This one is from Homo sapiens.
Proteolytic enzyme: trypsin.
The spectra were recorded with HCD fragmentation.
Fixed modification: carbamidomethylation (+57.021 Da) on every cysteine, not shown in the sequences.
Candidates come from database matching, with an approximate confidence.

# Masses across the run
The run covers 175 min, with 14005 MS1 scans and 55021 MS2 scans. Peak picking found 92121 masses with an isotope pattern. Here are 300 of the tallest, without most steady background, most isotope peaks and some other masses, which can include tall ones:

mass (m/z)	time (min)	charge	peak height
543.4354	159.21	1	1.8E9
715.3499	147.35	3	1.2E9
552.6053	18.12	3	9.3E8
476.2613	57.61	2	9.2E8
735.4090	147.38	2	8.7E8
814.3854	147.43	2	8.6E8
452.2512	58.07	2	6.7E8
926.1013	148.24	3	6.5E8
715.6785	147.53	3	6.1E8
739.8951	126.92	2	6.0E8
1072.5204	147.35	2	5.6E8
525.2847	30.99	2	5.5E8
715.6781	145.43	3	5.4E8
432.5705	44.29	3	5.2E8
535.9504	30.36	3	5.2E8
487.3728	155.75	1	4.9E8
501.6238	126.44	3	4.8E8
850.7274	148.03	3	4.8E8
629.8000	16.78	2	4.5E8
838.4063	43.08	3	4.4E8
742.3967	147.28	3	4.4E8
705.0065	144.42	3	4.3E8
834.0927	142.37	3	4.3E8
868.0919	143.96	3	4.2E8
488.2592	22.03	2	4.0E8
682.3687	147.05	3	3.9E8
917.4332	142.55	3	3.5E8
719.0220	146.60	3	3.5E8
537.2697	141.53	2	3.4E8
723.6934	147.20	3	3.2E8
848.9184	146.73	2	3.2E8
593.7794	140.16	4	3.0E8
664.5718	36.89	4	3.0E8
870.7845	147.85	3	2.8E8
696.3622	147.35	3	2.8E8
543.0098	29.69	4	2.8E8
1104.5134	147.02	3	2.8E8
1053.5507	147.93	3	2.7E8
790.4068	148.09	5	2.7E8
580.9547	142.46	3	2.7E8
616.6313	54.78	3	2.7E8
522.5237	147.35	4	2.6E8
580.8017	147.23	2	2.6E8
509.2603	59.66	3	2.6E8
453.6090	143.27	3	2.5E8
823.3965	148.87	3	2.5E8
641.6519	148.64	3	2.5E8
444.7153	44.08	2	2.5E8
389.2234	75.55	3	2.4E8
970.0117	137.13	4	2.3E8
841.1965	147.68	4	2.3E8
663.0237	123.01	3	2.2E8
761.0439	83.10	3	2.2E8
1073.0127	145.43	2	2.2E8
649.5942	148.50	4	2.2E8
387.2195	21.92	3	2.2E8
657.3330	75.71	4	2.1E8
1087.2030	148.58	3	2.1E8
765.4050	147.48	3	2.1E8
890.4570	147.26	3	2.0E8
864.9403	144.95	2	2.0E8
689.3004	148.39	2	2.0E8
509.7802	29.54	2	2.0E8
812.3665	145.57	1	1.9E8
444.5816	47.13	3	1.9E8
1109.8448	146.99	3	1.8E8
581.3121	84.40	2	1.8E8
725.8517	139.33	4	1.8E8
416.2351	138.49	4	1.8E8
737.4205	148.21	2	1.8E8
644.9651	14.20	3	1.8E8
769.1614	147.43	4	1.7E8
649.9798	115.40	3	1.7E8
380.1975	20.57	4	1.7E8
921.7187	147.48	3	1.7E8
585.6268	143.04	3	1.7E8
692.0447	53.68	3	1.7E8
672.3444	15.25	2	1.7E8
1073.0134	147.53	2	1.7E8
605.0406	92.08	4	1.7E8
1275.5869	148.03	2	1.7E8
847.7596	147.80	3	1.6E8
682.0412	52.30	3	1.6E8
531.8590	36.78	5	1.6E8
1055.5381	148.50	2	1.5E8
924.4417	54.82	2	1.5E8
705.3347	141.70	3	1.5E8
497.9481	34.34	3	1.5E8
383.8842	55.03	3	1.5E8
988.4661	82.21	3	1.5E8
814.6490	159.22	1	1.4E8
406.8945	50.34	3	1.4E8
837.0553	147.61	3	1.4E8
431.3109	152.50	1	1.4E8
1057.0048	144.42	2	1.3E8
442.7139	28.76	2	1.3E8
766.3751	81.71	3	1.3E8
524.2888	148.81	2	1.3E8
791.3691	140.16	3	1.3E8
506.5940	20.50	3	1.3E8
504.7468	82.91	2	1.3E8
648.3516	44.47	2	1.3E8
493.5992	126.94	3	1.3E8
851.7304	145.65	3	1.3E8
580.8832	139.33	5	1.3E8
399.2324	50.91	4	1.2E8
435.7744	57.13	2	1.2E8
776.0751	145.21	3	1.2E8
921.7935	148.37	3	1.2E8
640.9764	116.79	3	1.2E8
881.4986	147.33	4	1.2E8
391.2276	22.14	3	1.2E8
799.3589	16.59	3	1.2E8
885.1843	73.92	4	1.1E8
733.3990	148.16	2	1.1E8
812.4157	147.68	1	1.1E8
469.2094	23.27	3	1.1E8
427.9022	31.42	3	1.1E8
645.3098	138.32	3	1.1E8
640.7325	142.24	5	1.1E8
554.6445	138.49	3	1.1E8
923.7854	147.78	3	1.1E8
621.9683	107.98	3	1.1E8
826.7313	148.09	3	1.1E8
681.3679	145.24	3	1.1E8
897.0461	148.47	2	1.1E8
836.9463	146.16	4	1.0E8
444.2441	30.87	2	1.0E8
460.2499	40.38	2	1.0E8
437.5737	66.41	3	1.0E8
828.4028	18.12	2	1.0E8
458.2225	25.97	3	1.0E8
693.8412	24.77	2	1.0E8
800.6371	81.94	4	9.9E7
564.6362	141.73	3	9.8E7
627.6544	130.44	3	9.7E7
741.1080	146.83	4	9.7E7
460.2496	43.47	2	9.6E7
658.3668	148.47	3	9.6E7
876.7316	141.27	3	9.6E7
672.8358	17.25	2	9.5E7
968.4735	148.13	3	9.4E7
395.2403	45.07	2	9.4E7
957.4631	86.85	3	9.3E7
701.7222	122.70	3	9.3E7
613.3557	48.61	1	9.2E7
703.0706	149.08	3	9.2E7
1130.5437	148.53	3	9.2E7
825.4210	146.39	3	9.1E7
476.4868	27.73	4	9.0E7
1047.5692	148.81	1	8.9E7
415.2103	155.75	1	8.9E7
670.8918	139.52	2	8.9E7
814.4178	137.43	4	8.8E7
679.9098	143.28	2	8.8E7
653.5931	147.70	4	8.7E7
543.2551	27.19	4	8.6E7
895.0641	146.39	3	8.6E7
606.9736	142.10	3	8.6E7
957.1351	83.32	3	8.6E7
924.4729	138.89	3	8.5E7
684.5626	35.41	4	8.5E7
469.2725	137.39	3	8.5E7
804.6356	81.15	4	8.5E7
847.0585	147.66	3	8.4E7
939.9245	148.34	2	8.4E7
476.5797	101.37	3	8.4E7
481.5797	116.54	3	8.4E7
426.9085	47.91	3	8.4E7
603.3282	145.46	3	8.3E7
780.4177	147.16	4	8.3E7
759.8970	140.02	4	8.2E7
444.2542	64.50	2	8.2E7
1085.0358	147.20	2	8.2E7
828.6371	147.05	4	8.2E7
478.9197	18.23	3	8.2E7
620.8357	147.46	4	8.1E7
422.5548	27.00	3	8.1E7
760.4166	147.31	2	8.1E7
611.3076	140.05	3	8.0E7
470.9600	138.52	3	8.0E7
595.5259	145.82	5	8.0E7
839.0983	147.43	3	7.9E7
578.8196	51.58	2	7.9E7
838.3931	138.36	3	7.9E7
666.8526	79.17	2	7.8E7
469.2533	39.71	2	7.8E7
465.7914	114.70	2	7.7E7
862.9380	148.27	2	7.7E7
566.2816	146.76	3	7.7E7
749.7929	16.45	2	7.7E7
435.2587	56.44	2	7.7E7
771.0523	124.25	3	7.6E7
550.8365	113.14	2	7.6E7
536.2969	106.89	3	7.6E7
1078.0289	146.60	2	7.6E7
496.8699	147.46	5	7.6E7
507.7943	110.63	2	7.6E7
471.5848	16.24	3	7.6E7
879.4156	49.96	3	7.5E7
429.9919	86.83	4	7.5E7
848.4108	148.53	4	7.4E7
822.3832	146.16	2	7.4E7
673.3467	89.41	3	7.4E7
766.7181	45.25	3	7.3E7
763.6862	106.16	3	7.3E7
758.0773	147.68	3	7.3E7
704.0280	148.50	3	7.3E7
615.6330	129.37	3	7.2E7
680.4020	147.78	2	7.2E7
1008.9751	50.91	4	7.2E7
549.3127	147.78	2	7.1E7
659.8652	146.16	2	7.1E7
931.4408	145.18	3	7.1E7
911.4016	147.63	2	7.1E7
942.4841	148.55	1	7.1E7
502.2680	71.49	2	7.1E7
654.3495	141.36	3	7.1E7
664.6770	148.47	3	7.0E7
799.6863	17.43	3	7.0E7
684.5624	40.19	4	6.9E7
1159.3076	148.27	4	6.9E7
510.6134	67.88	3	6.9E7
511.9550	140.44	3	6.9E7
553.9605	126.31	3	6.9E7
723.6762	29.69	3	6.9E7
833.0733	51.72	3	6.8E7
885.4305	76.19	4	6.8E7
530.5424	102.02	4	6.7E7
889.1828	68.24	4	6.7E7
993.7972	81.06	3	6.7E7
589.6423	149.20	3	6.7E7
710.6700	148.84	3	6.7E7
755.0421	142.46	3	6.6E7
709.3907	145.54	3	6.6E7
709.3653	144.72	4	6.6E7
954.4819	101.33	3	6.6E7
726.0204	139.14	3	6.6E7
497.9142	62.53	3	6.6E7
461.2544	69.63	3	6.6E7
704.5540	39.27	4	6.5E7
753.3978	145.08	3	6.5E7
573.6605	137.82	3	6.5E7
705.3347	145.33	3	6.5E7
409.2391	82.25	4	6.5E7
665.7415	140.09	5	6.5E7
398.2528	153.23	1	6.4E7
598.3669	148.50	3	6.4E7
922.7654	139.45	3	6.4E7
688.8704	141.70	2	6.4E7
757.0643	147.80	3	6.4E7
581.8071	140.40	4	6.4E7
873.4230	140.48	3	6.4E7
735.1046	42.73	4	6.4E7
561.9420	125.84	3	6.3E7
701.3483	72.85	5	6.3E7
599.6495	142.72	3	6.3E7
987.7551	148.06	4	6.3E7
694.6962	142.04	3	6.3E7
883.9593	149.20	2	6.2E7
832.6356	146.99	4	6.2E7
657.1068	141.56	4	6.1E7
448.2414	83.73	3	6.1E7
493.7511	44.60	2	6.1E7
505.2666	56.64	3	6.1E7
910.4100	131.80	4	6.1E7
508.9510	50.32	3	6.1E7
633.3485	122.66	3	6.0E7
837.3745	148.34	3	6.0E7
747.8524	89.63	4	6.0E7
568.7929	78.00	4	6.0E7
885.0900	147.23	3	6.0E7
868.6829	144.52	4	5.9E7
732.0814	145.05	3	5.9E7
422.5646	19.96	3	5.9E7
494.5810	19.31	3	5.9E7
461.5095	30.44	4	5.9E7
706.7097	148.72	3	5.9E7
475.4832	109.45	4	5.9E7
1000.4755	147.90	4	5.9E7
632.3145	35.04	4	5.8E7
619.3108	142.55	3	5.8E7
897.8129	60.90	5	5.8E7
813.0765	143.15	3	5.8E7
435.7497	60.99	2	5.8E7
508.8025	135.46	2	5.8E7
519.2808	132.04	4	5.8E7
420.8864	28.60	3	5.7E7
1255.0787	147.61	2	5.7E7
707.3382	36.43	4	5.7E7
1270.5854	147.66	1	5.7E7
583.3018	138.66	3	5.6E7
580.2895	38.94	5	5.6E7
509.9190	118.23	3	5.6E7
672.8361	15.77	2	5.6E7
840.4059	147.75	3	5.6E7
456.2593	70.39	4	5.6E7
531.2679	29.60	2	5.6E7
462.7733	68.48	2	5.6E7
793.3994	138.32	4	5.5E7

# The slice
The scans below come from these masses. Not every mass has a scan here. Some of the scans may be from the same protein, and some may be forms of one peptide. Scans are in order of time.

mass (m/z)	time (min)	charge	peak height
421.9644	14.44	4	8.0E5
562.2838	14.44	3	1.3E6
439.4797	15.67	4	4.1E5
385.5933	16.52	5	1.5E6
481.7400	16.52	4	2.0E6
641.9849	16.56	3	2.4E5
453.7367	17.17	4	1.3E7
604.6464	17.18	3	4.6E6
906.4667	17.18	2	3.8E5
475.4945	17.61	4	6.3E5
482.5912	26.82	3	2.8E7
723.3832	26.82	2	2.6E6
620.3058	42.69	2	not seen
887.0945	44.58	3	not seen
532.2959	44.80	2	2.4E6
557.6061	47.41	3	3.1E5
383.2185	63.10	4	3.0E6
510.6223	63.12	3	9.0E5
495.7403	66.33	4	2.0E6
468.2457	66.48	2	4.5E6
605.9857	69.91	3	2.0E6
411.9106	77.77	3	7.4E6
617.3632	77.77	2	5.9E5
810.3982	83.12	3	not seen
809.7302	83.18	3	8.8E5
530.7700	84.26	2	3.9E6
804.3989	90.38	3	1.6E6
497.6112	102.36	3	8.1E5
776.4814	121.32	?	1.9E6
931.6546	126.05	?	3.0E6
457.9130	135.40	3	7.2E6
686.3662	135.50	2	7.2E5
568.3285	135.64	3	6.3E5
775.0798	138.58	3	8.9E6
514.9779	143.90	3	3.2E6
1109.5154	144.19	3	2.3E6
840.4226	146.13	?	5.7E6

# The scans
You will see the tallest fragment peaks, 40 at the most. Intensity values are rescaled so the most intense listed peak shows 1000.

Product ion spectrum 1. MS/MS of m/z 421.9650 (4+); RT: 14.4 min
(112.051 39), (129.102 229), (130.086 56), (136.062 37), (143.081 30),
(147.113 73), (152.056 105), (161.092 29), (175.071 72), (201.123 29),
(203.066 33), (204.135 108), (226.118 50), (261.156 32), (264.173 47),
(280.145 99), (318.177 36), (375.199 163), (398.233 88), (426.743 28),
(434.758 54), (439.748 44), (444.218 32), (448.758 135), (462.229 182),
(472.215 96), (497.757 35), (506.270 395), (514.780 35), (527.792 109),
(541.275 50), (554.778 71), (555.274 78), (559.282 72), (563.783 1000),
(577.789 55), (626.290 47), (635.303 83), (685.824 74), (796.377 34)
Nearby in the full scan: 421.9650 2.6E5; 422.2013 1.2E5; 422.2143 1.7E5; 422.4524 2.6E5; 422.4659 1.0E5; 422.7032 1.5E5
First choice: RITRPGNTDDPSGGNK
Match confidence: 99%
Protein: Heterogeneous nuclear ribonucleoprotein L-like (HNRNPLL, Q8WVV9)
Annotation:
y1-18	129.10
y1-17	130.09
y1	147.11
y2	261.16
b4^2	264.17
y6^2	280.15
y3	318.18
y4	375.20
b7^2	398.23
b8-18^2	439.75
y5-18	444.22
b8^2	448.76
y5	462.23
b9-17^2	497.76
b9^2	506.27
y6-18	541.28
b10-18^2	554.78
b10-17^2	555.27
y6	559.28
b10^2	563.78

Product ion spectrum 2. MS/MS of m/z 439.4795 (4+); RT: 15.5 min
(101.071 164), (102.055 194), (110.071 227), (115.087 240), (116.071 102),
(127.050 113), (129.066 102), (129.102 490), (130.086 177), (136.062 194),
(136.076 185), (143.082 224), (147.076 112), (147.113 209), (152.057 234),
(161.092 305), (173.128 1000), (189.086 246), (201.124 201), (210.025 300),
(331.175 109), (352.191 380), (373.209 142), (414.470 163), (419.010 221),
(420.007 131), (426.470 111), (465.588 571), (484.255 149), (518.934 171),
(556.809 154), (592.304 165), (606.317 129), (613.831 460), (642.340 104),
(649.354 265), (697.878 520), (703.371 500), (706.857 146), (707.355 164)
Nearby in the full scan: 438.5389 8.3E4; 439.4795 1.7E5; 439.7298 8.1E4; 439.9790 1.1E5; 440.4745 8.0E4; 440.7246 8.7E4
First choice: TVAAESHEKVPSSREK
Match confidence: 90%
Protein: Unconventional myosin-IXb (MYO9B, Q13459)
Annotation:
E immonium	102.06
H immonium	110.07
y1-18	129.10
y1-17	130.09
y1	147.11
a2	173.13
b2	201.12
int(SSR)	331.18
y6^2	352.19
y14^3	518.93
y5	606.32
y11^2	642.34
y6	703.37
y12^2	706.86
y12^2 iso1	707.36

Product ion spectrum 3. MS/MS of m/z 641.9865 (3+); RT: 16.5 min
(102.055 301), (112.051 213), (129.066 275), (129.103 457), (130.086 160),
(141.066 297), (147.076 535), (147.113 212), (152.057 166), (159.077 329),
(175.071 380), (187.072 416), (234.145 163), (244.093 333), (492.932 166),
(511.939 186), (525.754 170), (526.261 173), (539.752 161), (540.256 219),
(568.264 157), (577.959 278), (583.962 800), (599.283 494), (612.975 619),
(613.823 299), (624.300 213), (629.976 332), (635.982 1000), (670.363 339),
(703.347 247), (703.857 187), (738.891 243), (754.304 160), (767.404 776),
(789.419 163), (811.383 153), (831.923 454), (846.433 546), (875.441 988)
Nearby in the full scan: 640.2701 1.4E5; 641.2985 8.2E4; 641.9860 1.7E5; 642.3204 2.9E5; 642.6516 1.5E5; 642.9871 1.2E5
First choice: SSSEGHLRSHGPSRSQSK
Match confidence: 99%
Protein: Protein piccolo (PCLO, Q9Y6V0)
Annotation:
E immonium	102.06
y1-18	129.10
y1-17	130.09
a2	147.08
y1	147.11
int(EG-28)	159.08
b2	175.07
int(EG)	187.07
y2	234.15
b3-18	244.09
b10^2	539.75
b11^2	568.26
y16^3	583.96
y17^3	612.98
y11^2	613.82
prec-18^3	635.98
y12^2	670.36
y13^2	738.89
y14^2	767.40
y7	789.42
y15^2	831.92
y16^2	875.44

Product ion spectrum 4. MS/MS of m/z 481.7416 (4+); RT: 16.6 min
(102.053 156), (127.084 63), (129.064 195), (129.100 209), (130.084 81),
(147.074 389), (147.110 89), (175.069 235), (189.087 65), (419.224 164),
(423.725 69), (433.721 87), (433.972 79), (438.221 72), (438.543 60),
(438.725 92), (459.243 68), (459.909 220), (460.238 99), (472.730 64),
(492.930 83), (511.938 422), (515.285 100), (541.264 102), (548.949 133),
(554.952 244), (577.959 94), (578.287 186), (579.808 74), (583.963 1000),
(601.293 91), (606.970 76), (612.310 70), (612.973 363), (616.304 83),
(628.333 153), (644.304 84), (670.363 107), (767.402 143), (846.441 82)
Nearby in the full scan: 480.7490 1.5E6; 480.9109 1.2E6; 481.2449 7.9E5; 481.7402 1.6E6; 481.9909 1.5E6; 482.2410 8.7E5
The same neutral mass as scan 3, at another charge and at about the same time. Shared peaks include scan 3's b2, y1, y12^2, y14^2, y16^3 and y17^3.
First choice: SSSEGHLRSHGPSRSQSK
Match confidence: 90%
Protein: Protein piccolo (PCLO, Q9Y6V0)
Annotation:
y1-17	130.08
a2	147.07
y1	147.11
b2	175.07
y8^2	423.73
y16^4	438.22
y13^3	492.93
y14^3	511.94
y15^3	554.95
y16^3	583.96
y17^3	612.97
y12^2	670.36
y14^2	767.40
y8	846.44

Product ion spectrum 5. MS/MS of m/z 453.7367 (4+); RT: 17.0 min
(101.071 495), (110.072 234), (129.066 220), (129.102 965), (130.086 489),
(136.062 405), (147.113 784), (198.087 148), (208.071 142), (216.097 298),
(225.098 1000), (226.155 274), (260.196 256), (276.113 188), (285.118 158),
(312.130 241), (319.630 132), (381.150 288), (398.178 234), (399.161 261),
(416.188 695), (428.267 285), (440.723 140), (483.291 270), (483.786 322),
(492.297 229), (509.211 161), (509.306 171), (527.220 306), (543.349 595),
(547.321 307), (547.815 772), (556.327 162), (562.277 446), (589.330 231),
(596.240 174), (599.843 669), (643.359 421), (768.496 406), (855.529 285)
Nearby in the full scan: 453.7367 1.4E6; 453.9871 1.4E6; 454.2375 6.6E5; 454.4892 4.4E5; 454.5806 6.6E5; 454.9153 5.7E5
First choice: SHSSQSSQQSPKPSVIK
Match confidence: 99%
Protein: Protein piccolo (PCLO, Q9Y6V0)
Annotation:
Q immonium	101.07
H immonium	110.07
y1-18	129.10
y1-17	130.09
y1	147.11
int(SQ-18)	198.09
int(SQ)	216.10
b2	225.10
int(PK)	226.16
y2	260.20
b3	312.13
b4-18	381.15
b4	399.16
y8^2	428.27
y9-18^2	483.29
y9-17^2	483.79
y9^2	492.30
b5-18	509.21
int(PKPSV)	509.31
b5	527.22
y5	543.35
y10-18^2	547.32
y10-17^2	547.82
y10^2	556.33
b6-18	596.24
y11^2	599.84
y12^2	643.36
y7	768.50
y8	855.53

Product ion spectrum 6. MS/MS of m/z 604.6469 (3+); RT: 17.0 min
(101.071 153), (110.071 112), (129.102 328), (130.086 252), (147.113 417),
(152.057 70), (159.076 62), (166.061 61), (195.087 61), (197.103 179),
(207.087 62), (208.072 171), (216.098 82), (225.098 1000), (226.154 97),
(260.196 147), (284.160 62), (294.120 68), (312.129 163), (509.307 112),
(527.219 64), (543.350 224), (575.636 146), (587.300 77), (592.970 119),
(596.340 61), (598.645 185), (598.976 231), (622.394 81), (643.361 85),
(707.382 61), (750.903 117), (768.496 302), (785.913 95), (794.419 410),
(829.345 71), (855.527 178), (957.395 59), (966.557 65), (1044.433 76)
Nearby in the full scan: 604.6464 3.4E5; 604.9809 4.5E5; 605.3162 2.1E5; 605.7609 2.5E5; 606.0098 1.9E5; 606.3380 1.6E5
The same neutral mass as scan 5, in a different charge state and at about the same time. Recurring here: scan 5's b3, b5, y1, y2, y5, y7, y8 and y12^2.
First choice: SHSSQSSQQSPKPSVIK
Match confidence: 99%
Protein: Protein piccolo (PCLO, Q9Y6V0)
Annotation:
Q immonium	101.07
H immonium	110.07
y1-18	129.10
y1-17	130.09
y1	147.11
a2	197.10
b2-18	207.09
int(SQ)	216.10
b2	225.10
int(PK)	226.15
y2	260.20
int(PSV)	284.16
b3-18	294.12
b3	312.13
int(PKPSV)	509.31
b5	527.22
y5	543.35
y16^3	575.64
prec-18^3	598.65
prec-18^3 iso1	598.98
int(PKPSVI)	622.39
y12^2	643.36
y13^2	707.38
y14^2	750.90
y7	768.50
y15-17^2	785.91
y15^2	794.42
b8	829.35
y8	855.53
b9	957.40
y9-17	966.56
b10	1044.43

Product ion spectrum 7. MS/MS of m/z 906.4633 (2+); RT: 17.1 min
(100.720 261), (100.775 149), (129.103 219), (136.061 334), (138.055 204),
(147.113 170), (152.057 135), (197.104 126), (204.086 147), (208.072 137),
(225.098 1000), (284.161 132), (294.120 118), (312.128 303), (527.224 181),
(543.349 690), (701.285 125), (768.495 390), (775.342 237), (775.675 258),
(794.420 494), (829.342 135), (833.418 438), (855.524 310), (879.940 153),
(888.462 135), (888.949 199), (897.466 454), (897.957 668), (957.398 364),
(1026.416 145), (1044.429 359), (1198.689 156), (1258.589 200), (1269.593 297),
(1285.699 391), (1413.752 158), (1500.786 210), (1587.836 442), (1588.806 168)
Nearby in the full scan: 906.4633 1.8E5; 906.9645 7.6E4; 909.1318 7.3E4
The same neutral mass as scan 5, in a different charge state and at about the same time. Shared peaks include scan 5's b2, b3, b5, y1, y5, y7 and y8.
First choice: SHSSQSSQQSPKPSVIK
Match confidence: 99%
Protein: Protein piccolo (PCLO, Q9Y6V0)
Annotation:
y1-18	129.10
y1	147.11
a2	197.10
b2	225.10
int(PSV)	284.16
b3-18	294.12
b3	312.13
b5	527.22
y5	543.35
b7	701.29
y7	768.50
y15^2	794.42
b8	829.34
b16^2	833.42
y8	855.52
prec-18^2	897.47
prec-17^2	897.96
b9	957.40
b10-18	1026.42
b10	1044.43
y11	1198.69
b12	1269.59
y12	1285.70
y13	1413.75
y14	1500.79
y15	1587.84

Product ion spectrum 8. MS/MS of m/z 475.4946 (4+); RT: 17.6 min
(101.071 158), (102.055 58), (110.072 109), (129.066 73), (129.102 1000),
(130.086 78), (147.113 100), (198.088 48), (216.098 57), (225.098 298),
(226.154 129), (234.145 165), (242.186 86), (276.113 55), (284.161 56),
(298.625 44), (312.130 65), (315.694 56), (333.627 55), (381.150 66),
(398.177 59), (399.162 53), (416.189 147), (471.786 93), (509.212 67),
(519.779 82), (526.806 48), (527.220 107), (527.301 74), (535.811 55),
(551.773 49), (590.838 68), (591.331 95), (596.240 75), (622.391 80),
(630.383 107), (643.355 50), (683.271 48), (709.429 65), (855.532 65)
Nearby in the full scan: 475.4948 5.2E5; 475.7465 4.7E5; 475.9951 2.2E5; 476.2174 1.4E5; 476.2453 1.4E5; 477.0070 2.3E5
Against scan 6, this peptide measures about 87.03 Da heavier. The peaks in common include scan 6's b2, b3 and b5. Shifted by that mass: that scan's y1 to 234.15 (y2 here), y5 to 630.38 (y6 here), y7 to 855.53 (y8 here).
First choice: SHSSQSSQQSPKPSVIKS
Match confidence: 99%
Protein: Protein piccolo (PCLO, Q9Y6V0)
Annotation:
Q immonium	101.07
H immonium	110.07
int(SQ-18)	198.09
int(SQ)	216.10
b2	225.10
int(PK)	226.15
y2	234.15
int(IK)	242.19
int(PSV)	284.16
b6-18^2	298.63
b3	312.13
y6^2	315.69
b4-18	381.15
b4	399.16
y9^2	471.79
b5-18	509.21
y10-18^2	526.81
b5	527.22
y10-17^2	527.30
y10^2	535.81
y11-18^2	590.84
y11-17^2	591.33
b6-18	596.24
int(PKPSVI)	622.39
y6	630.38
y12^2	643.36
b7-18	683.27
y8	855.53

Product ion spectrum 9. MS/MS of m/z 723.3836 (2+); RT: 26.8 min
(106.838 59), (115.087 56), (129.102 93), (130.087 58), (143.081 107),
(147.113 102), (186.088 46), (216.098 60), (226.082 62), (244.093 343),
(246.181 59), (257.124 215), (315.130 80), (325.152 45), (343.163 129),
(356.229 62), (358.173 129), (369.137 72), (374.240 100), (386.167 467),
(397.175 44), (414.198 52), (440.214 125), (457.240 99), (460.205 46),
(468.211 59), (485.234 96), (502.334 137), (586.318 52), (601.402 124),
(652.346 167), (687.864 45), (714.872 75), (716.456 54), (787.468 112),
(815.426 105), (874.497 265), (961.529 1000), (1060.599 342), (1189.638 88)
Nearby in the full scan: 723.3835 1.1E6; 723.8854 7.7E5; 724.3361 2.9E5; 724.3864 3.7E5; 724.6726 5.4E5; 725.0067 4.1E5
First choice: AANEVSSADVKQVK
Match confidence: 99%
Protein: Limbic system-associated membrane protein (LSAMP, Q13449)
Annotation:
a2	115.09
y1-18	129.10
y1-17	130.09
b2	143.08
y1	147.11
int(AN)	186.09
int(NE-28)	216.10
int(NE-18)	226.08
int(NE)	244.09
y2	246.18
b3	257.12
int(ANE)	315.13
int(NEV-18)	325.15
int(NEV)	343.16
y3-18	356.23
a4	358.17
b4-17	369.14
y3	374.24
b4	386.17
int(ANEV)	414.20
a5	457.24
b5-17	468.21
b5	485.23
y4	502.33
y11-18^2	586.32
y5	601.40
y12^2	652.35
y13^2	687.86
prec-17^2	714.87
y7	787.47
y8	874.50
y9	961.53
y10	1060.60
y11	1189.64

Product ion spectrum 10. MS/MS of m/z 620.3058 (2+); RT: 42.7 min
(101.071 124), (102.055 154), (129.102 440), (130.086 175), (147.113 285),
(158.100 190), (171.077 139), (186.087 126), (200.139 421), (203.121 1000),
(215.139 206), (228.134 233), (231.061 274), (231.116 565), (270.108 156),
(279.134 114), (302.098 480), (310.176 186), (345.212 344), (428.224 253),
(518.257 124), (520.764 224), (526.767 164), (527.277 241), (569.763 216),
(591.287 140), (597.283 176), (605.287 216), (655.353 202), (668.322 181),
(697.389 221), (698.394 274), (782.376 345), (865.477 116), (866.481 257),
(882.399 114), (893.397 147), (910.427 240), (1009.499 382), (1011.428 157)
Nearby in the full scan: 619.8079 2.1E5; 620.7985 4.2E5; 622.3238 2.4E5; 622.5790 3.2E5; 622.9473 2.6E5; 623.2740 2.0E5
First choice: MVVQNASAEYK
Match confidence: 99%
Protein: Protein piccolo (PCLO, Q9Y6V0)
Annotation:
Q immonium	101.07
E immonium	102.06
y1-18	129.10
y1-17	130.09
y1	147.11
a2	203.12
b2	231.12
y2	310.18
y5	597.28
y6	668.32
y7	782.38
y8-17	893.40
y8	910.43
y9	1009.50

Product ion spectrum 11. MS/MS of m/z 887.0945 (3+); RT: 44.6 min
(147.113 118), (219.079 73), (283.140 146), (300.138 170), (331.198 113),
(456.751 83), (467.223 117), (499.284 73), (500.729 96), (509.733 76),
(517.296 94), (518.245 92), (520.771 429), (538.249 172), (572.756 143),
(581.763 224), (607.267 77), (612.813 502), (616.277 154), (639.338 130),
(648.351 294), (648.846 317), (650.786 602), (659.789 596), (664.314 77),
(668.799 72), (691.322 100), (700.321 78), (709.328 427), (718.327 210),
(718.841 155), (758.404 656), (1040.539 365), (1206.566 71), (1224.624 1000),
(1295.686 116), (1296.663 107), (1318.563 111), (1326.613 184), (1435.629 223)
First choice: GSHVHSGPTSAGSSSVPSPGQPGSPSVSK
Match confidence: 90%
Protein: Protein piccolo (PCLO, Q9Y6V0)
Annotation:
y1	147.11
int(PGQ)	283.14
int(PSPGQ)	467.22
y5-18	499.28
b11-18^2	500.73
b11^2	509.73
y5	517.30
b5	518.25
y11^2	520.77
b12^2	538.25
b13-18^2	572.76
b13^2	581.76
y13^2	612.81
b14-18^2	616.28
b15-18^2	659.79
b15^2	668.80
b16-18^2	709.33
b16^2	718.33
y8	758.40
y11	1040.54
y13	1224.62
b15-18	1318.56

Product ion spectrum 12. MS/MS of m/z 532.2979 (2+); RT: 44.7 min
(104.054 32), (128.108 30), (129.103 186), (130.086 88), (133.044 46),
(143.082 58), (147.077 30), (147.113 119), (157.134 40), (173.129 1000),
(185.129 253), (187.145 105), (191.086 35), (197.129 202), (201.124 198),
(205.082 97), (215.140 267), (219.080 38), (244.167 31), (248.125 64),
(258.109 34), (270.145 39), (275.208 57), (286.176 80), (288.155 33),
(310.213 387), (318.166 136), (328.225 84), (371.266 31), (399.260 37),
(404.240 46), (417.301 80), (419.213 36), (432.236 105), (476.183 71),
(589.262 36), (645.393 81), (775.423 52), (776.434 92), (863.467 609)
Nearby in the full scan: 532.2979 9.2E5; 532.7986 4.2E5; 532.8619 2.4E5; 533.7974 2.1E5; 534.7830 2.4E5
First choice: SISMEQLKK
Match confidence: 90%
Protein: Protein piccolo (PCLO, Q9Y6V0)
Annotation:
M immonium	104.05
y1-18	129.10
y1-17	130.09
y1	147.11
a2	173.13
int(SM-28)	191.09
b2	201.12
int(SM)	219.08
int(EQ)	258.11
b3-18	270.15
y2	275.21
b3	288.16
y3-17	371.27
y7^2	432.24
int(SMEQ)	476.18
y5	645.39
y6	776.43
y7	863.47

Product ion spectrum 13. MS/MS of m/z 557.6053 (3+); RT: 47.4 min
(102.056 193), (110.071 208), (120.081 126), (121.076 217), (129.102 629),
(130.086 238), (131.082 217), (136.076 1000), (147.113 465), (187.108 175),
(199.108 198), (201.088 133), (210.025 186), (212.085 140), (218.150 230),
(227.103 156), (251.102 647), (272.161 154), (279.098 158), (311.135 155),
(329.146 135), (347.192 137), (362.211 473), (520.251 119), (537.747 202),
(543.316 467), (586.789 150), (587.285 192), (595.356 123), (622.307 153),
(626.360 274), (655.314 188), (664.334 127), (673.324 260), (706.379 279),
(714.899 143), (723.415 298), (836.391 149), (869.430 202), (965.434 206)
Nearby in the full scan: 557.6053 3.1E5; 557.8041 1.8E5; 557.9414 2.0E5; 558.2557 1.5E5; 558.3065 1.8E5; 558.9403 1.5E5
First choice: EVRGSGSYEYPVAEK
Match confidence: 90%
Protein: Gap junction alpha-5 protein (GJA5, P36382)
Annotation:
a1	102.06
y1-18	129.10
y1-17	130.09
Y immonium	136.08
y1	147.11
y5^2	272.16
y3	347.19
y5	543.32
b7-18	655.31
b7	673.32
y6	706.38
b8	836.39
b9	965.43

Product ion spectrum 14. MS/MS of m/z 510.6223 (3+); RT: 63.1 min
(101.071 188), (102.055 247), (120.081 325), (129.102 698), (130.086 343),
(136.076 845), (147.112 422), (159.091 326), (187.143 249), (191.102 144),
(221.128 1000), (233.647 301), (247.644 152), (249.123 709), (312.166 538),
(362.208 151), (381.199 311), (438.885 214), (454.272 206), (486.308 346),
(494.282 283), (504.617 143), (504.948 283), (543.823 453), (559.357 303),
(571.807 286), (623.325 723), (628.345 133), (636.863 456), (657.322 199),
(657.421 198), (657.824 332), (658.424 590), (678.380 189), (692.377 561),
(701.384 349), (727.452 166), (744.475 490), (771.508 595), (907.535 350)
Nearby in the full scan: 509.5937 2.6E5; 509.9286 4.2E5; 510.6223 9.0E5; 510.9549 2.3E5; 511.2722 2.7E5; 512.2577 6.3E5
First choice: RHSLEYSLRIQK
Match confidence: 99%
Protein: Limbic system-associated membrane protein (LSAMP, Q13449)
Annotation:
Q immonium	101.07
E immonium	102.06
y1-18	129.10
y1-17	130.09
Y immonium	136.08
y1	147.11
b3^2	191.10
b4^2	247.64
b5^2	312.17
b3	381.20
y7^2	454.27
b4	494.28
prec-18^3	504.62
prec-17^3	504.95
b9^2	571.81
b5	623.33
b10^2	628.35
y11-18^2	678.38
b11^2	692.38
y6-17	727.45
y6	744.48
y7	907.54

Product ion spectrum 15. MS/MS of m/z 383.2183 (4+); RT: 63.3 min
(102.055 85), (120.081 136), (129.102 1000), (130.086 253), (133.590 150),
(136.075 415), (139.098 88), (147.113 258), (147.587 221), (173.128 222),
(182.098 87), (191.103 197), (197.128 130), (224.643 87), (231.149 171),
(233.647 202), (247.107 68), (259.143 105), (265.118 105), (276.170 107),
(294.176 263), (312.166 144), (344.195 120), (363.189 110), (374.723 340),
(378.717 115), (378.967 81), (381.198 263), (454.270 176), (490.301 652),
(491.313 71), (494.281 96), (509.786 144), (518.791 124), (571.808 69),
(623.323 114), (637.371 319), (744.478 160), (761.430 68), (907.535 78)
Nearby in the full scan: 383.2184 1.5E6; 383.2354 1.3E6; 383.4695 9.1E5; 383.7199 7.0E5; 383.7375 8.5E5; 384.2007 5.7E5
The same neutral mass as scan 14, in a different charge state and at about the same time. The peaks in common include scan 14's b4, b5, b5^2, b9^2, y1, y6, y7 and y7^2.
First choice: RHSLEYSLRIQK
Match confidence: 99%
Protein: Limbic system-associated membrane protein (LSAMP, Q13449)
Annotation:
E immonium	102.06
y1-18	129.10
y1-17	130.09
Y immonium	136.08
y1	147.11
b2^2	147.59
b3-18^2	182.10
b3^2	191.10
b5^2	312.17
y11^4	344.20
b3-18	363.19
prec-18^4	378.72
prec-18^4 iso1	378.97
b3	381.20
y7^2	454.27
b4	494.28
y8-18^2	509.79
y8^2	518.79
b9^2	571.81
b5	623.32
y6	744.48
y7	907.54

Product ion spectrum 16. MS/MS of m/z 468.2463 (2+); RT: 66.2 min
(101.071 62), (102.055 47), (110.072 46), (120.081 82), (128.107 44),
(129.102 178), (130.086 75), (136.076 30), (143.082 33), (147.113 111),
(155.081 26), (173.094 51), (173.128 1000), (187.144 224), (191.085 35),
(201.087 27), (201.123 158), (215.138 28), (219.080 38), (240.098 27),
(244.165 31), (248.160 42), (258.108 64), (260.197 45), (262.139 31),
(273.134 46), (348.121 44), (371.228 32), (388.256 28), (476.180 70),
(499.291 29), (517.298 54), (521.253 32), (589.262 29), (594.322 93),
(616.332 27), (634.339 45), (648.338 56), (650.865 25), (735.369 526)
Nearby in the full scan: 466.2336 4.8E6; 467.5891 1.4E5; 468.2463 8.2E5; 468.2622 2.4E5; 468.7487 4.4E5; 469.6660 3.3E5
Compared with scan 12, this peptide measures about 128.10 Da lighter. Shared peaks include scan 12's b2 and y1. Shifted by that mass: that scan's y5 to 517.30 (y4 here), y6 to 648.34 (y5 here), y7 to 735.37 (y6 here).
First choice: SISMEQLK
Match confidence: 99%
Protein: Protein piccolo (PCLO, Q9Y6V0)
Annotation:
Q immonium	101.07
E immonium	102.06
y1-18	129.10
y1-17	130.09
y1	147.11
a2	173.13
int(SM-28)	191.09
b2	201.12
int(SM)	219.08
int(EQ-18)	240.10
int(EQ)	258.11
y2	260.20
int(SME)	348.12
y3-17	371.23
y3	388.26
int(SMEQ)	476.18
y4-18	499.29
y4	517.30
y5	648.34
y6	735.37

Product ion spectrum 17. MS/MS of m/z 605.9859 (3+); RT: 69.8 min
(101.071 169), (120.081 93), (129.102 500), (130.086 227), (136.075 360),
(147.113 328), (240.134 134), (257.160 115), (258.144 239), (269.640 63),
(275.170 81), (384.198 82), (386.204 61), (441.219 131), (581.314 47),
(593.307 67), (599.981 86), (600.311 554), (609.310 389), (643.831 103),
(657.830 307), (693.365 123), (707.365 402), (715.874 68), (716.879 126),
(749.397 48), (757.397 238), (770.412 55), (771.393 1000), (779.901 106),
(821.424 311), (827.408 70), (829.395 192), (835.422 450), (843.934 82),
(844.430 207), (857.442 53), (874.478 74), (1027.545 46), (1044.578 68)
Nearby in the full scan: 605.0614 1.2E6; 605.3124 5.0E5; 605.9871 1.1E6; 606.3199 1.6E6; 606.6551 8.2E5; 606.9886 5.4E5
First choice: (ac)-ANRGPAYGLSREVQQK
Match confidence: 99%
Protein: Transgelin-2 (TAGLN2, P37802)
Annotation:
Q immonium	101.07
y1-18	129.10
y1-17	130.09
Y immonium	136.08
y1	147.11
y2-18	257.16
y2-17	258.14
b5^2	269.64
y2	275.17
b3	384.20
y3-17	386.20
b4	441.22
a6	581.31
b11^2	593.31
prec-18^3	599.98
prec-17^3	600.31
b6	609.31
b12^2	657.83
b13^2	707.37
y13^2	716.88
y6-17	770.41
b14^2	771.39
b8	829.40
b15^2	835.42
y7-17	857.44
y7	874.48
y9-17	1027.55
y9	1044.58

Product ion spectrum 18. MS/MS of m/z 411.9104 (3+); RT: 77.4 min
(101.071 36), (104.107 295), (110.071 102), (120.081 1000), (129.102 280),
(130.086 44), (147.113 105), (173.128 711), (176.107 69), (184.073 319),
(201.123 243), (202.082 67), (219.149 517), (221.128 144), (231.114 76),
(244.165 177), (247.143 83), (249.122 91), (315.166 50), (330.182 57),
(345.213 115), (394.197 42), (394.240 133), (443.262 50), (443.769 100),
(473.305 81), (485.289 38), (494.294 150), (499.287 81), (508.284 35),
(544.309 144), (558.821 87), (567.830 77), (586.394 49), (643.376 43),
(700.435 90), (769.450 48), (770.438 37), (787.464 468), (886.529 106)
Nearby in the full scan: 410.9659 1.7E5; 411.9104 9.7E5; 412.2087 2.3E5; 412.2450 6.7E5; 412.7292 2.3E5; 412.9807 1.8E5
First choice: VFTVSNIKTPK
Match confidence: 99%
Protein: Synaptic vesicle glycoprotein 2B (SV2B, Q7L1I2)
Annotation:
F immonium	120.08
y1-18	129.10
y1-17	130.09
y1	147.11
int(TV-28)	173.13
int(SN-18)	184.07
int(TV)	201.12
int(SN)	202.08
a2	219.15
int(FT-28)	221.13
int(FT-18)	231.11
y2	244.17
b2	247.14
int(FT)	249.12
int(SNI)	315.17
b3-18	330.18
y3	345.21
y7^2	394.24
int(SNIK)	443.26
y8^2	443.77
y4	473.31
y9-18^2	485.29
y9^2	494.29
b10^2	544.31
y10-18^2	558.82
y10^2	567.83
y5	586.39
y6	700.44
y7-18	769.45
y7-17	770.44
y7	787.46
y8	886.53

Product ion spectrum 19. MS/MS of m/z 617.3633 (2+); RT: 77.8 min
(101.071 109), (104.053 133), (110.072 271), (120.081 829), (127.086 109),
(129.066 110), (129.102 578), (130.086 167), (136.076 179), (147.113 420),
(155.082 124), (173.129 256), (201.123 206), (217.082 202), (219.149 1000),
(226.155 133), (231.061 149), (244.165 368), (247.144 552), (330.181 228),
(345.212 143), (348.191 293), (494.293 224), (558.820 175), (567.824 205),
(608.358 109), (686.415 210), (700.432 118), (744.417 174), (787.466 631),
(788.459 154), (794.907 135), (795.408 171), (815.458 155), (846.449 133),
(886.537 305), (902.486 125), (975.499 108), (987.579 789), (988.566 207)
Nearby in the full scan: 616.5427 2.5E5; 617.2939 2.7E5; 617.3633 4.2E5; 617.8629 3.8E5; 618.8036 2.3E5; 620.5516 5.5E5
The same neutral mass as scan 18, at another charge and at about the same time. The peaks in common include that scan's y1, y2, y3, y6, y7, y8, y9^2 and y10^2.
First choice: VFTVSNIKTPK
Match confidence: 99%
Protein: Synaptic vesicle glycoprotein 2B (SV2B, Q7L1I2)
Annotation:
F immonium	120.08
y1-18	129.10
y1-17	130.09
y1	147.11
int(TV-28)	173.13
int(TV)	201.12
a2	219.15
y2-18	226.16
y2	244.17
b2	247.14
b3-18	330.18
y3	345.21
b3	348.19
y9^2	494.29
y10-18^2	558.82
y10^2	567.82
prec-18^2	608.36
y6	700.43
y7	787.47
y8	886.54
y9	987.58

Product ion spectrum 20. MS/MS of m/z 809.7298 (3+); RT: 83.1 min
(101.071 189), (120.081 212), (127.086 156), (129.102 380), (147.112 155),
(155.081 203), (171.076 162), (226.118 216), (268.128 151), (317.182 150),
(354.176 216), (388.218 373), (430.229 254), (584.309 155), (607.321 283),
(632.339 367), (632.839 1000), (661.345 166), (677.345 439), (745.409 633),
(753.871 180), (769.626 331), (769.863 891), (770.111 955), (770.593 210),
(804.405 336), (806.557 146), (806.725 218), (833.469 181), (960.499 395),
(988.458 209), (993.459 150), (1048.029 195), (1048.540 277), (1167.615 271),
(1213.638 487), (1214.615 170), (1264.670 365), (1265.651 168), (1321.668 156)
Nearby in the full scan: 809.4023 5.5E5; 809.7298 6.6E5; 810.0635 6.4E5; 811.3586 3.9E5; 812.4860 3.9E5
First choice: M(ox)GQN(deam)GQEPVKQPGVGVGLADTEAK
Match confidence: 85%
Not ruled out: none of these (15%)
Protein: Protein piccolo (PCLO, Q9Y6V0)
Annotation:
Q immonium	101.07
y1-18	129.10
y1	147.11
y4-18	430.23
y13^2	607.32
y8	804.41
y17^2	833.47
y10	960.50
y21^2	1048.03
y21^2 iso1	1048.54
y13	1213.64

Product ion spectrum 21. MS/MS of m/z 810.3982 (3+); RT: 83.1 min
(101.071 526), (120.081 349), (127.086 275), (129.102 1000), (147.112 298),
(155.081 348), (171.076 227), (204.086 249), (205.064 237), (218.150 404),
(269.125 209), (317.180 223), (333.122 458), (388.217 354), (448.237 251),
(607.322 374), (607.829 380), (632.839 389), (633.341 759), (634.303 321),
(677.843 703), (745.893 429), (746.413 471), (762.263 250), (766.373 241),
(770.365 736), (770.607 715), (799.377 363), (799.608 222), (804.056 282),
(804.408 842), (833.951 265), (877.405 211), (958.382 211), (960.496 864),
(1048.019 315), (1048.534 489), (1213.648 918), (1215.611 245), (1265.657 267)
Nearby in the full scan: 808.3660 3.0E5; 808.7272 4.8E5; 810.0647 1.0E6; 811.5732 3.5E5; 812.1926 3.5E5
First choice: M(ox)GQN(deam)GQEPVKQPGVGVGLADTEAK as its M+2 isotope
Match confidence: 75%
Not ruled out: M(ox)GQNGQEPVKQ(deam)PGVGVGLADTEAK as its M+2 isotope (10%); none of these (15%)
Protein: Protein piccolo (PCLO, Q9Y6V0)
Annotation, assuming the first:
Q immonium	101.07
y1-18	129.10
y1	147.11
b2	205.06
y2	218.15
b3-64	269.13
b3	333.12
y4	448.24
y13^2	607.32
y13^2 iso1	607.83
y6	634.30
b7	762.26
prec-17^3	804.06
y8	804.41
b9	958.38
y10	960.50
y13	1213.65

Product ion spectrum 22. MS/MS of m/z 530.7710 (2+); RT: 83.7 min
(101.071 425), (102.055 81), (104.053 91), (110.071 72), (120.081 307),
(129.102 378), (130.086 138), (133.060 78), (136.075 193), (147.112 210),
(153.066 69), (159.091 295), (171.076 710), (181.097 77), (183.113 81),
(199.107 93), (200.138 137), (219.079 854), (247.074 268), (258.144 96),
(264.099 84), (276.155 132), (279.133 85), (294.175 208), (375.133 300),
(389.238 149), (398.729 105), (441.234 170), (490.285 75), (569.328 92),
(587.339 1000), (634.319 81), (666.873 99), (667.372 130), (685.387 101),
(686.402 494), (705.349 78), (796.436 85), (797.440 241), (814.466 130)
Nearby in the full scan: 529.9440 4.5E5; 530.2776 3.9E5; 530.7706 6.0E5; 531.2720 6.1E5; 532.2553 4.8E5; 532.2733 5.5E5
First choice: DMQVPTIEK
Match confidence: 99%
Protein: Protein piccolo (PCLO, Q9Y6V0)
Annotation:
Q immonium	101.07
E immonium	102.06
M immonium	104.05
y1-18	129.10
y1-17	130.09
y1	147.11
int(PT-18)	181.10
int(PT)	199.11
a2	219.08
b2	247.07
y2-18	258.14
y2	276.16
y5^2	294.18
b3	375.13
y3	389.24
y7-18^2	398.73
int(PTIE)	441.23
y4	490.29
y5-18	569.33
y5	587.34
y6	686.40
y7-17	797.44
y7	814.47

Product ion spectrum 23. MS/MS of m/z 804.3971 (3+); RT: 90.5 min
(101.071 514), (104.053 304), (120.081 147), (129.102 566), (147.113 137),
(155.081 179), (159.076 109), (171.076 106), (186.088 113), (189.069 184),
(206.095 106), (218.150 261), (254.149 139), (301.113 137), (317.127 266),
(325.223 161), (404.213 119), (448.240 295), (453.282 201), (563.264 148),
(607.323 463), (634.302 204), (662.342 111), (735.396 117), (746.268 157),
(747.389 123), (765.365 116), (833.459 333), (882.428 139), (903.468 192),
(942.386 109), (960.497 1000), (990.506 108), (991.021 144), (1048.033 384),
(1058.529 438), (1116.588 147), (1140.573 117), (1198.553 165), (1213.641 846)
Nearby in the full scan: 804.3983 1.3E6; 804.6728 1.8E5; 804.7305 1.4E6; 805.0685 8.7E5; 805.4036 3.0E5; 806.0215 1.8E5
Relative to scan 20, the neutral mass is about 16.00 Da lighter. Recurring here: that scan's y1, y10, y13, y13^2, y17^2 and y21^2.
First choice: MGQN(deam)GQEPVKQPGVGVGLADTEAK
Match confidence: 85%
Not ruled out: MGQNGQ(deam)EPVKQPGVGVGLADTEAK (5%)
These differ only in where the modification sits.
Protein: Protein piccolo (PCLO, Q9Y6V0)
Annotation, assuming the first:
Q immonium	101.07
M immonium	104.05
y1-18	129.10
y1	147.11
int(PG)	155.08
int(GQ)	186.09
b2	189.07
y2	218.15
int(PGV)	254.15
int(GQN(deam))	301.11
b3	317.13
int(PVK)	325.22
y4	448.24
int(PVKQ)	453.28
y5	563.26
y13^2	607.32
y6	634.30
y14-18^2	662.34
y15^2	735.40
b7	746.27
y7	747.39
y17^2	833.46
y9	903.47
b9	942.39
y10	960.50
y20^2	990.51
y21^2	1048.03
y12	1116.59
y23^2	1140.57
b11	1198.55
y13	1213.64

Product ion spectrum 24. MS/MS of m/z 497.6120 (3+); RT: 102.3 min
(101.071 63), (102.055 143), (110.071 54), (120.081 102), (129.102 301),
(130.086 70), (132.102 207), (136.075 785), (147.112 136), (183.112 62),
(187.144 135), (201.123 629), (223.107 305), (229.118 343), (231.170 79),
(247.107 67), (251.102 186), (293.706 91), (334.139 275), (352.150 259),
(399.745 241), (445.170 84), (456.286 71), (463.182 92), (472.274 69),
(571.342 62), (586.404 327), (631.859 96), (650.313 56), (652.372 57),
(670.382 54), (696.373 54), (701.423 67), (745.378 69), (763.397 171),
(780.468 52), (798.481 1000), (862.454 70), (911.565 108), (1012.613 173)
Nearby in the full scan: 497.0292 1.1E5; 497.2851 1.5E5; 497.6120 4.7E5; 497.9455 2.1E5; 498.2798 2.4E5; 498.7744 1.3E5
First choice: VESYTLPDGRIIK
Match confidence: 99%
Protein: Actin-related protein 2 (ACTR2, P61160)
Annotation:
E immonium	102.06
y1-18	129.10
y1-17	130.09
Y immonium	136.08
y1	147.11
y3^2	187.14
a2	201.12
int(SY-28)	223.11
b2	229.12
int(SY)	251.10
y5^2	293.71
int(SYT-18)	334.14
int(SYT)	352.15
y7^2	399.75
y8^2	456.29
y5	586.40
y11^2	631.86
int(PDGRII)	652.37
y12^2	696.37
y6	701.42
y7-18	780.47
y7	798.48
y8	911.57
y9	1012.61

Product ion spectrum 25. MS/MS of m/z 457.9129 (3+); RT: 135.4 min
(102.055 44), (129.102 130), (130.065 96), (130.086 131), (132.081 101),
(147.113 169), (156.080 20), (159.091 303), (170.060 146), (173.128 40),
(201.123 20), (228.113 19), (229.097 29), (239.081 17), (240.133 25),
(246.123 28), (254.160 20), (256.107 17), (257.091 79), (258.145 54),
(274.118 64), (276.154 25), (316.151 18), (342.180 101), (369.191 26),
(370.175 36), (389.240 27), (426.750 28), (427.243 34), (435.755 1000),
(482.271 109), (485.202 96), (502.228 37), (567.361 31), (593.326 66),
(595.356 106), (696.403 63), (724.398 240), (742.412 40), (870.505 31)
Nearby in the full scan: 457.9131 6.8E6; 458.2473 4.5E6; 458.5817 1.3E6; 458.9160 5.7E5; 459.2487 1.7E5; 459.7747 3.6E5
First choice: WSLDPRVELEK
Match confidence: 99%
Protein: Limbic system-associated membrane protein (LSAMP, Q13449)
Annotation:
E immonium	102.06
y1-18	129.10
y1-17	130.09
y1	147.11
W immonium	159.09
int(SL-28)	173.13
int(SL)	201.12
a2	246.12
int(PR)	254.16
b2-18	256.11
y2-18	258.15
b2	274.12
y2	276.15
int(SLD)	316.15
b3-18	369.19
y3	389.24
y7-18^2	426.75
y7-17^2	427.24
y7^2	435.76
int(LDPR)	482.27
b4	502.23
y10^2	593.33
int(PRVEL)	595.36
int(PRVELE)	724.40
y7	870.51

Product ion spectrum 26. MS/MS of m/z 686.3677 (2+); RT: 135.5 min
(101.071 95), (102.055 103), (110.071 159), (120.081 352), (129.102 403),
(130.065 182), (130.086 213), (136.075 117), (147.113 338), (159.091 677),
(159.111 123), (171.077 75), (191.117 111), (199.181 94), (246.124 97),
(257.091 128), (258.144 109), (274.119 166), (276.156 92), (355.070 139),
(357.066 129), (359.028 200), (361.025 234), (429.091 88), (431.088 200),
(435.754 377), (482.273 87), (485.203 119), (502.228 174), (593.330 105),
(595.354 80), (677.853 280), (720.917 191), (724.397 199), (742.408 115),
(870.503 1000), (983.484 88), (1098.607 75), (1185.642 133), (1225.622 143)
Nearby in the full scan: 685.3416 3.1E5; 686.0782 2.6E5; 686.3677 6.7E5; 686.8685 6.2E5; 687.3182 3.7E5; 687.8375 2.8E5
The same neutral mass as scan 25, in a different charge state and at about the same time. The peaks in common include scan 25's b2, b4, y1, y2, y7, y7^2 and y10^2.
First choice: WSLDPRVELEK
Match confidence: 99%
Protein: Limbic system-associated membrane protein (LSAMP, Q13449)
Annotation:
E immonium	102.06
y1-18	129.10
y1-17	130.09
y1	147.11
W immonium	159.09
a2	246.12
y2-18	258.14
b2	274.12
y2	276.16
y7^2	435.75
int(LDPR)	482.27
b4	502.23
y10^2	593.33
int(PRVEL)	595.35
prec-17^2	677.85
int(PRVELE)	724.40
y7	870.50
b8	983.48
y9	1098.61
y10	1185.64
b10	1225.62

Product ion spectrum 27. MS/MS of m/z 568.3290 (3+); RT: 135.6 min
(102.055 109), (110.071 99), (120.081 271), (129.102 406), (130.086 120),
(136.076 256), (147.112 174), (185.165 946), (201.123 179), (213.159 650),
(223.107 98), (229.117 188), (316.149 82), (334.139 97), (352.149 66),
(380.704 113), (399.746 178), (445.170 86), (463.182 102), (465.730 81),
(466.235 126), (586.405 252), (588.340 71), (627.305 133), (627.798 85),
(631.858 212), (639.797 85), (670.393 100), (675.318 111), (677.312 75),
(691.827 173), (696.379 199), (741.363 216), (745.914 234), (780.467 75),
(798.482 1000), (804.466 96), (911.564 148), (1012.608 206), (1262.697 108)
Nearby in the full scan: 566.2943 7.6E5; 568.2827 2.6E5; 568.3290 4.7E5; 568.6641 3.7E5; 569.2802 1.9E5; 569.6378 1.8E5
Against scan 24, this peptide measures about 212.15 Da heavier. Shared peaks include that scan's y1, y5, y7, y7^2, y8, y9, y11^2 and y12^2.
First choice: VLVESYTLPDGRIIK
Match confidence: 99%
Protein: Actin-related protein 2 (ACTR2, P61160)
Annotation:
E immonium	102.06
y1-18	129.10
y1-17	130.09
Y immonium	136.08
y1	147.11
a2	185.17
int(VE-28)	201.12
b2	213.16
int(VE)	229.12
int(VES)	316.15
int(SYT-18)	334.14
int(SYT)	352.15
y7^2	399.75
y5	586.41
y10^2	588.34
y11^2	631.86
y12^2	696.38
y13^2	745.91
y7-18	780.47
y7	798.48
y8	911.56
y9	1012.61
y11	1262.70

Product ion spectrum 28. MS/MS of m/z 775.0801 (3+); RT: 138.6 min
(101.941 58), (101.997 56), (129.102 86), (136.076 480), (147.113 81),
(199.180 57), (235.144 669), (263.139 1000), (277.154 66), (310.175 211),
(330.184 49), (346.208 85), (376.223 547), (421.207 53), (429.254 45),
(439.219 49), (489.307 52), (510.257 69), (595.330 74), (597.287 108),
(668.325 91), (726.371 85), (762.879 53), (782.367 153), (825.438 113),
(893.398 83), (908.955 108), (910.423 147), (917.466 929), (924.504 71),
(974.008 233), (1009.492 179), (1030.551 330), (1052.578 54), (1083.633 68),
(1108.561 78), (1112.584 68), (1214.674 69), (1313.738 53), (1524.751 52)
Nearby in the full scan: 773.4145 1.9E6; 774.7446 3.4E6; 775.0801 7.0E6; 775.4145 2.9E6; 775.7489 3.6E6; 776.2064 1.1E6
First choice: VYLLPGRGQVMVVQNASAEYK as its M+1 isotope
Match confidence: 99%
Protein: Protein piccolo (PCLO, Q9Y6V0)
Annotation:
y1-18	129.10
Y immonium	136.08
y1	147.11
a2	235.14
b2	263.14
int(YL)	277.15
y2	310.18
int(VMV)	330.18
b3	376.22
y3-18	421.21
int(VMVV)	429.25
y3	439.22
b4	489.31
y4	510.26
int(PGRGQV)	595.33
y5	597.29
y6	668.33
y7	782.37
y8-17	893.40
y17-17^2	908.96
y8	910.42
y17^2	917.47
y18^2	974.01
y9	1009.49
y19^2	1030.55
b10	1083.63
y10	1108.56
b11	1214.67
b12	1313.74

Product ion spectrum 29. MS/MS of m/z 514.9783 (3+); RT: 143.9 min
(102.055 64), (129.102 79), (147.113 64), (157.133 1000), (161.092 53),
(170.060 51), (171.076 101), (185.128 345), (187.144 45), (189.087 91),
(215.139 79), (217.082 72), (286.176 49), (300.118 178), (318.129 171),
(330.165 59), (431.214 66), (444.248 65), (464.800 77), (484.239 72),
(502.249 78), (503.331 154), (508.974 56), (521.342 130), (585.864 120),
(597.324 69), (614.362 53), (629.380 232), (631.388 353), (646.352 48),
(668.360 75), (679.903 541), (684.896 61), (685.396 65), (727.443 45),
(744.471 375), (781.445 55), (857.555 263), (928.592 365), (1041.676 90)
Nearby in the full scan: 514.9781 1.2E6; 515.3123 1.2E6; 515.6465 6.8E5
First choice: ALTSEIALLQSRLK
Match confidence: 99%
Protein: Dolichyl-diphosphooligosaccharide--protein glycosyltransferase subunit 1 (RPN1, P04843)
Annotation:
E immonium	102.06
y1-18	129.10
y1	147.11
a2	157.13
int(TS-28)	161.09
int(TS-18)	171.08
b2	185.13
int(LT-28)	187.14
int(TS)	189.09
int(LT)	215.14
int(SE)	217.08
b3	286.18
int(TSE-18)	300.12
int(TSE)	318.13
int(SEI)	330.17
int(LTSE)	431.21
y8^2	464.80
b5-18	484.24
b5	502.25
y4	503.33
prec-18^3	508.97
y9^2	521.34
y10^2	585.86
b6-18	597.32
y5-17	614.36
y11^2	629.38
y5	631.39
b7-18	668.36
y12^2	679.90
y6-17	727.44
y6	744.47
b8-18	781.45
y7	857.56
y8	928.59
y9	1041.68

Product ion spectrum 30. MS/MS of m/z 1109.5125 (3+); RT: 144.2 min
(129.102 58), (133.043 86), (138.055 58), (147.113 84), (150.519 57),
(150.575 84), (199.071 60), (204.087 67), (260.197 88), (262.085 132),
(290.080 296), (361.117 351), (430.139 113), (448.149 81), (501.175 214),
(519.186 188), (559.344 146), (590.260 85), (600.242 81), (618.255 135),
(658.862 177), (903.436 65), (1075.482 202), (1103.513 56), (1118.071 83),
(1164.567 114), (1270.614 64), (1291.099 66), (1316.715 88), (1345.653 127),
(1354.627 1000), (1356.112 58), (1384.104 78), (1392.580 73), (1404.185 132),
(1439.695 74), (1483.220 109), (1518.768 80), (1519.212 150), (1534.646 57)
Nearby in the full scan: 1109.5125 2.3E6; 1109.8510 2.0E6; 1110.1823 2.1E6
First choice: CEASAVPAPDFEWYRDDTRINSAN(deam)GLEIK as its M+1 isotope
Match confidence: 85%
Not ruled out: none of these (15%)
Protein: Limbic system-associated membrane protein (LSAMP, Q13449)
Annotation:
y1-18	129.10
a1	133.04
y1	147.11
y2	260.20
a2	262.09
b2	290.08
b3	361.12
b4-18	430.14
b4	448.15
b5-18	501.18
b5	519.19
y5	559.34
a6	590.26
b6-18	600.24
b6	618.26
y12^2	658.86
prec-17^3	1103.51
y19^2	1164.57
y21^2	1270.61
y12	1316.72
y23-18^2	1345.65
b24^2	1384.10
y24^2	1404.19
y25^2	1439.70
y26^2	1483.22

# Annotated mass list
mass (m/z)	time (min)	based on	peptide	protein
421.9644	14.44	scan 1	RITRPGNTDDPSGGNK	HNRNPLL
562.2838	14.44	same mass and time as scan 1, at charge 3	RITRPGNTDDPSGGNK	HNRNPLL
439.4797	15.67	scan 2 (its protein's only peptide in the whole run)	TVAAESHEKVPSSREK	MYO9B (rests on one peptide)
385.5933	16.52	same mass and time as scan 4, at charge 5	SSSEGHLRSHGPSRSQSK	PCLO
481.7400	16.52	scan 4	SSSEGHLRSHGPSRSQSK	PCLO
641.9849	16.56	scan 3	SSSEGHLRSHGPSRSQSK	PCLO
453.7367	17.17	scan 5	SHSSQSSQQSPKPSVIK	PCLO
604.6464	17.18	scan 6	SHSSQSSQQSPKPSVIK	PCLO
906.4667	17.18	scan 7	SHSSQSSQQSPKPSVIK	PCLO
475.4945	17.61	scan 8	SHSSQSSQQSPKPSVIKS	PCLO
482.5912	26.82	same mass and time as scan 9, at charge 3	AANEVSSADVKQVK	LSAMP
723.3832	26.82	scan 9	AANEVSSADVKQVK	LSAMP
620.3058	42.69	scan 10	MVVQNASAEYK	PCLO
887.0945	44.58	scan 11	GSHVHSGPTSAGSSSVPSPGQPGSPSVSK	PCLO
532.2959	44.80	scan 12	SISMEQLKK	PCLO
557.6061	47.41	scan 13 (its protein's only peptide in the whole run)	EVRGSGSYEYPVAEK	GJA5 (rests on one peptide)
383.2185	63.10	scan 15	RHSLEYSLRIQK	LSAMP
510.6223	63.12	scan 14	RHSLEYSLRIQK	LSAMP
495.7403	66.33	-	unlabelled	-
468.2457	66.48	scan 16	SISMEQLK	PCLO
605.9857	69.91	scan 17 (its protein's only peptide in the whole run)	(ac)-ANRGPAYGLSREVQQK	TAGLN2 (rests on one peptide)
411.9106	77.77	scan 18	VFTVSNIKTPK	SV2B
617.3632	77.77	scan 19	VFTVSNIKTPK	SV2B
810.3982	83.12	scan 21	M(ox)GQN(deam)GQEPVKQPGVGVGLADTEAK as its M+2 isotope (uncertain)	PCLO
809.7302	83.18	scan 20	M(ox)GQN(deam)GQEPVKQPGVGVGLADTEAK	PCLO
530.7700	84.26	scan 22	DMQVPTIEK	PCLO
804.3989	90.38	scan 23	MGQN(deam)GQEPVKQPGVGVGLADTEAK (site uncertain)	PCLO
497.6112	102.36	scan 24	VESYTLPDGRIIK	ACTR2
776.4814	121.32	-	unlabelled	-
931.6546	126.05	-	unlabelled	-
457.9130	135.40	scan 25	WSLDPRVELEK	LSAMP
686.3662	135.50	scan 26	WSLDPRVELEK	LSAMP
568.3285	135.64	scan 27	VLVESYTLPDGRIIK	ACTR2
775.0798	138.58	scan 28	VYLLPGRGQVMVVQNASAEYK as its M+1 isotope	PCLO
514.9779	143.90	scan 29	ALTSEIALLQSRLK	RPN1
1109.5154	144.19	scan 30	CEASAVPAPDFEWYRDDTRINSAN(deam)GLEIK as its M+1 isotope	LSAMP
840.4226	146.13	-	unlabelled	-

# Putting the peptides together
- Scans 3, 4, 5, 6, 7, 8, 10, 11, 12, 16, 20, 21, 22, 23 and 28: 10 peptides of Protein piccolo (PCLO, Q9Y6V0). These scans cover residues 4647-4675, 4734-4754, 4776-4784, 4837-4854, 4866-4874, 4884-4901 and 4981-5004 of its 5142 residues.
- Scans 9, 14, 15, 25, 26 and 30: 4 peptides of Limbic system-associated membrane protein (LSAMP, Q13449). These scans cover residues 78-100, 199-212 and 239-267 of its 338 residues.
- Scans 24 and 27: 2 peptides of Actin-related protein 2 (ACTR2, P61160). These scans cover residues 239-253 of its 394 residues.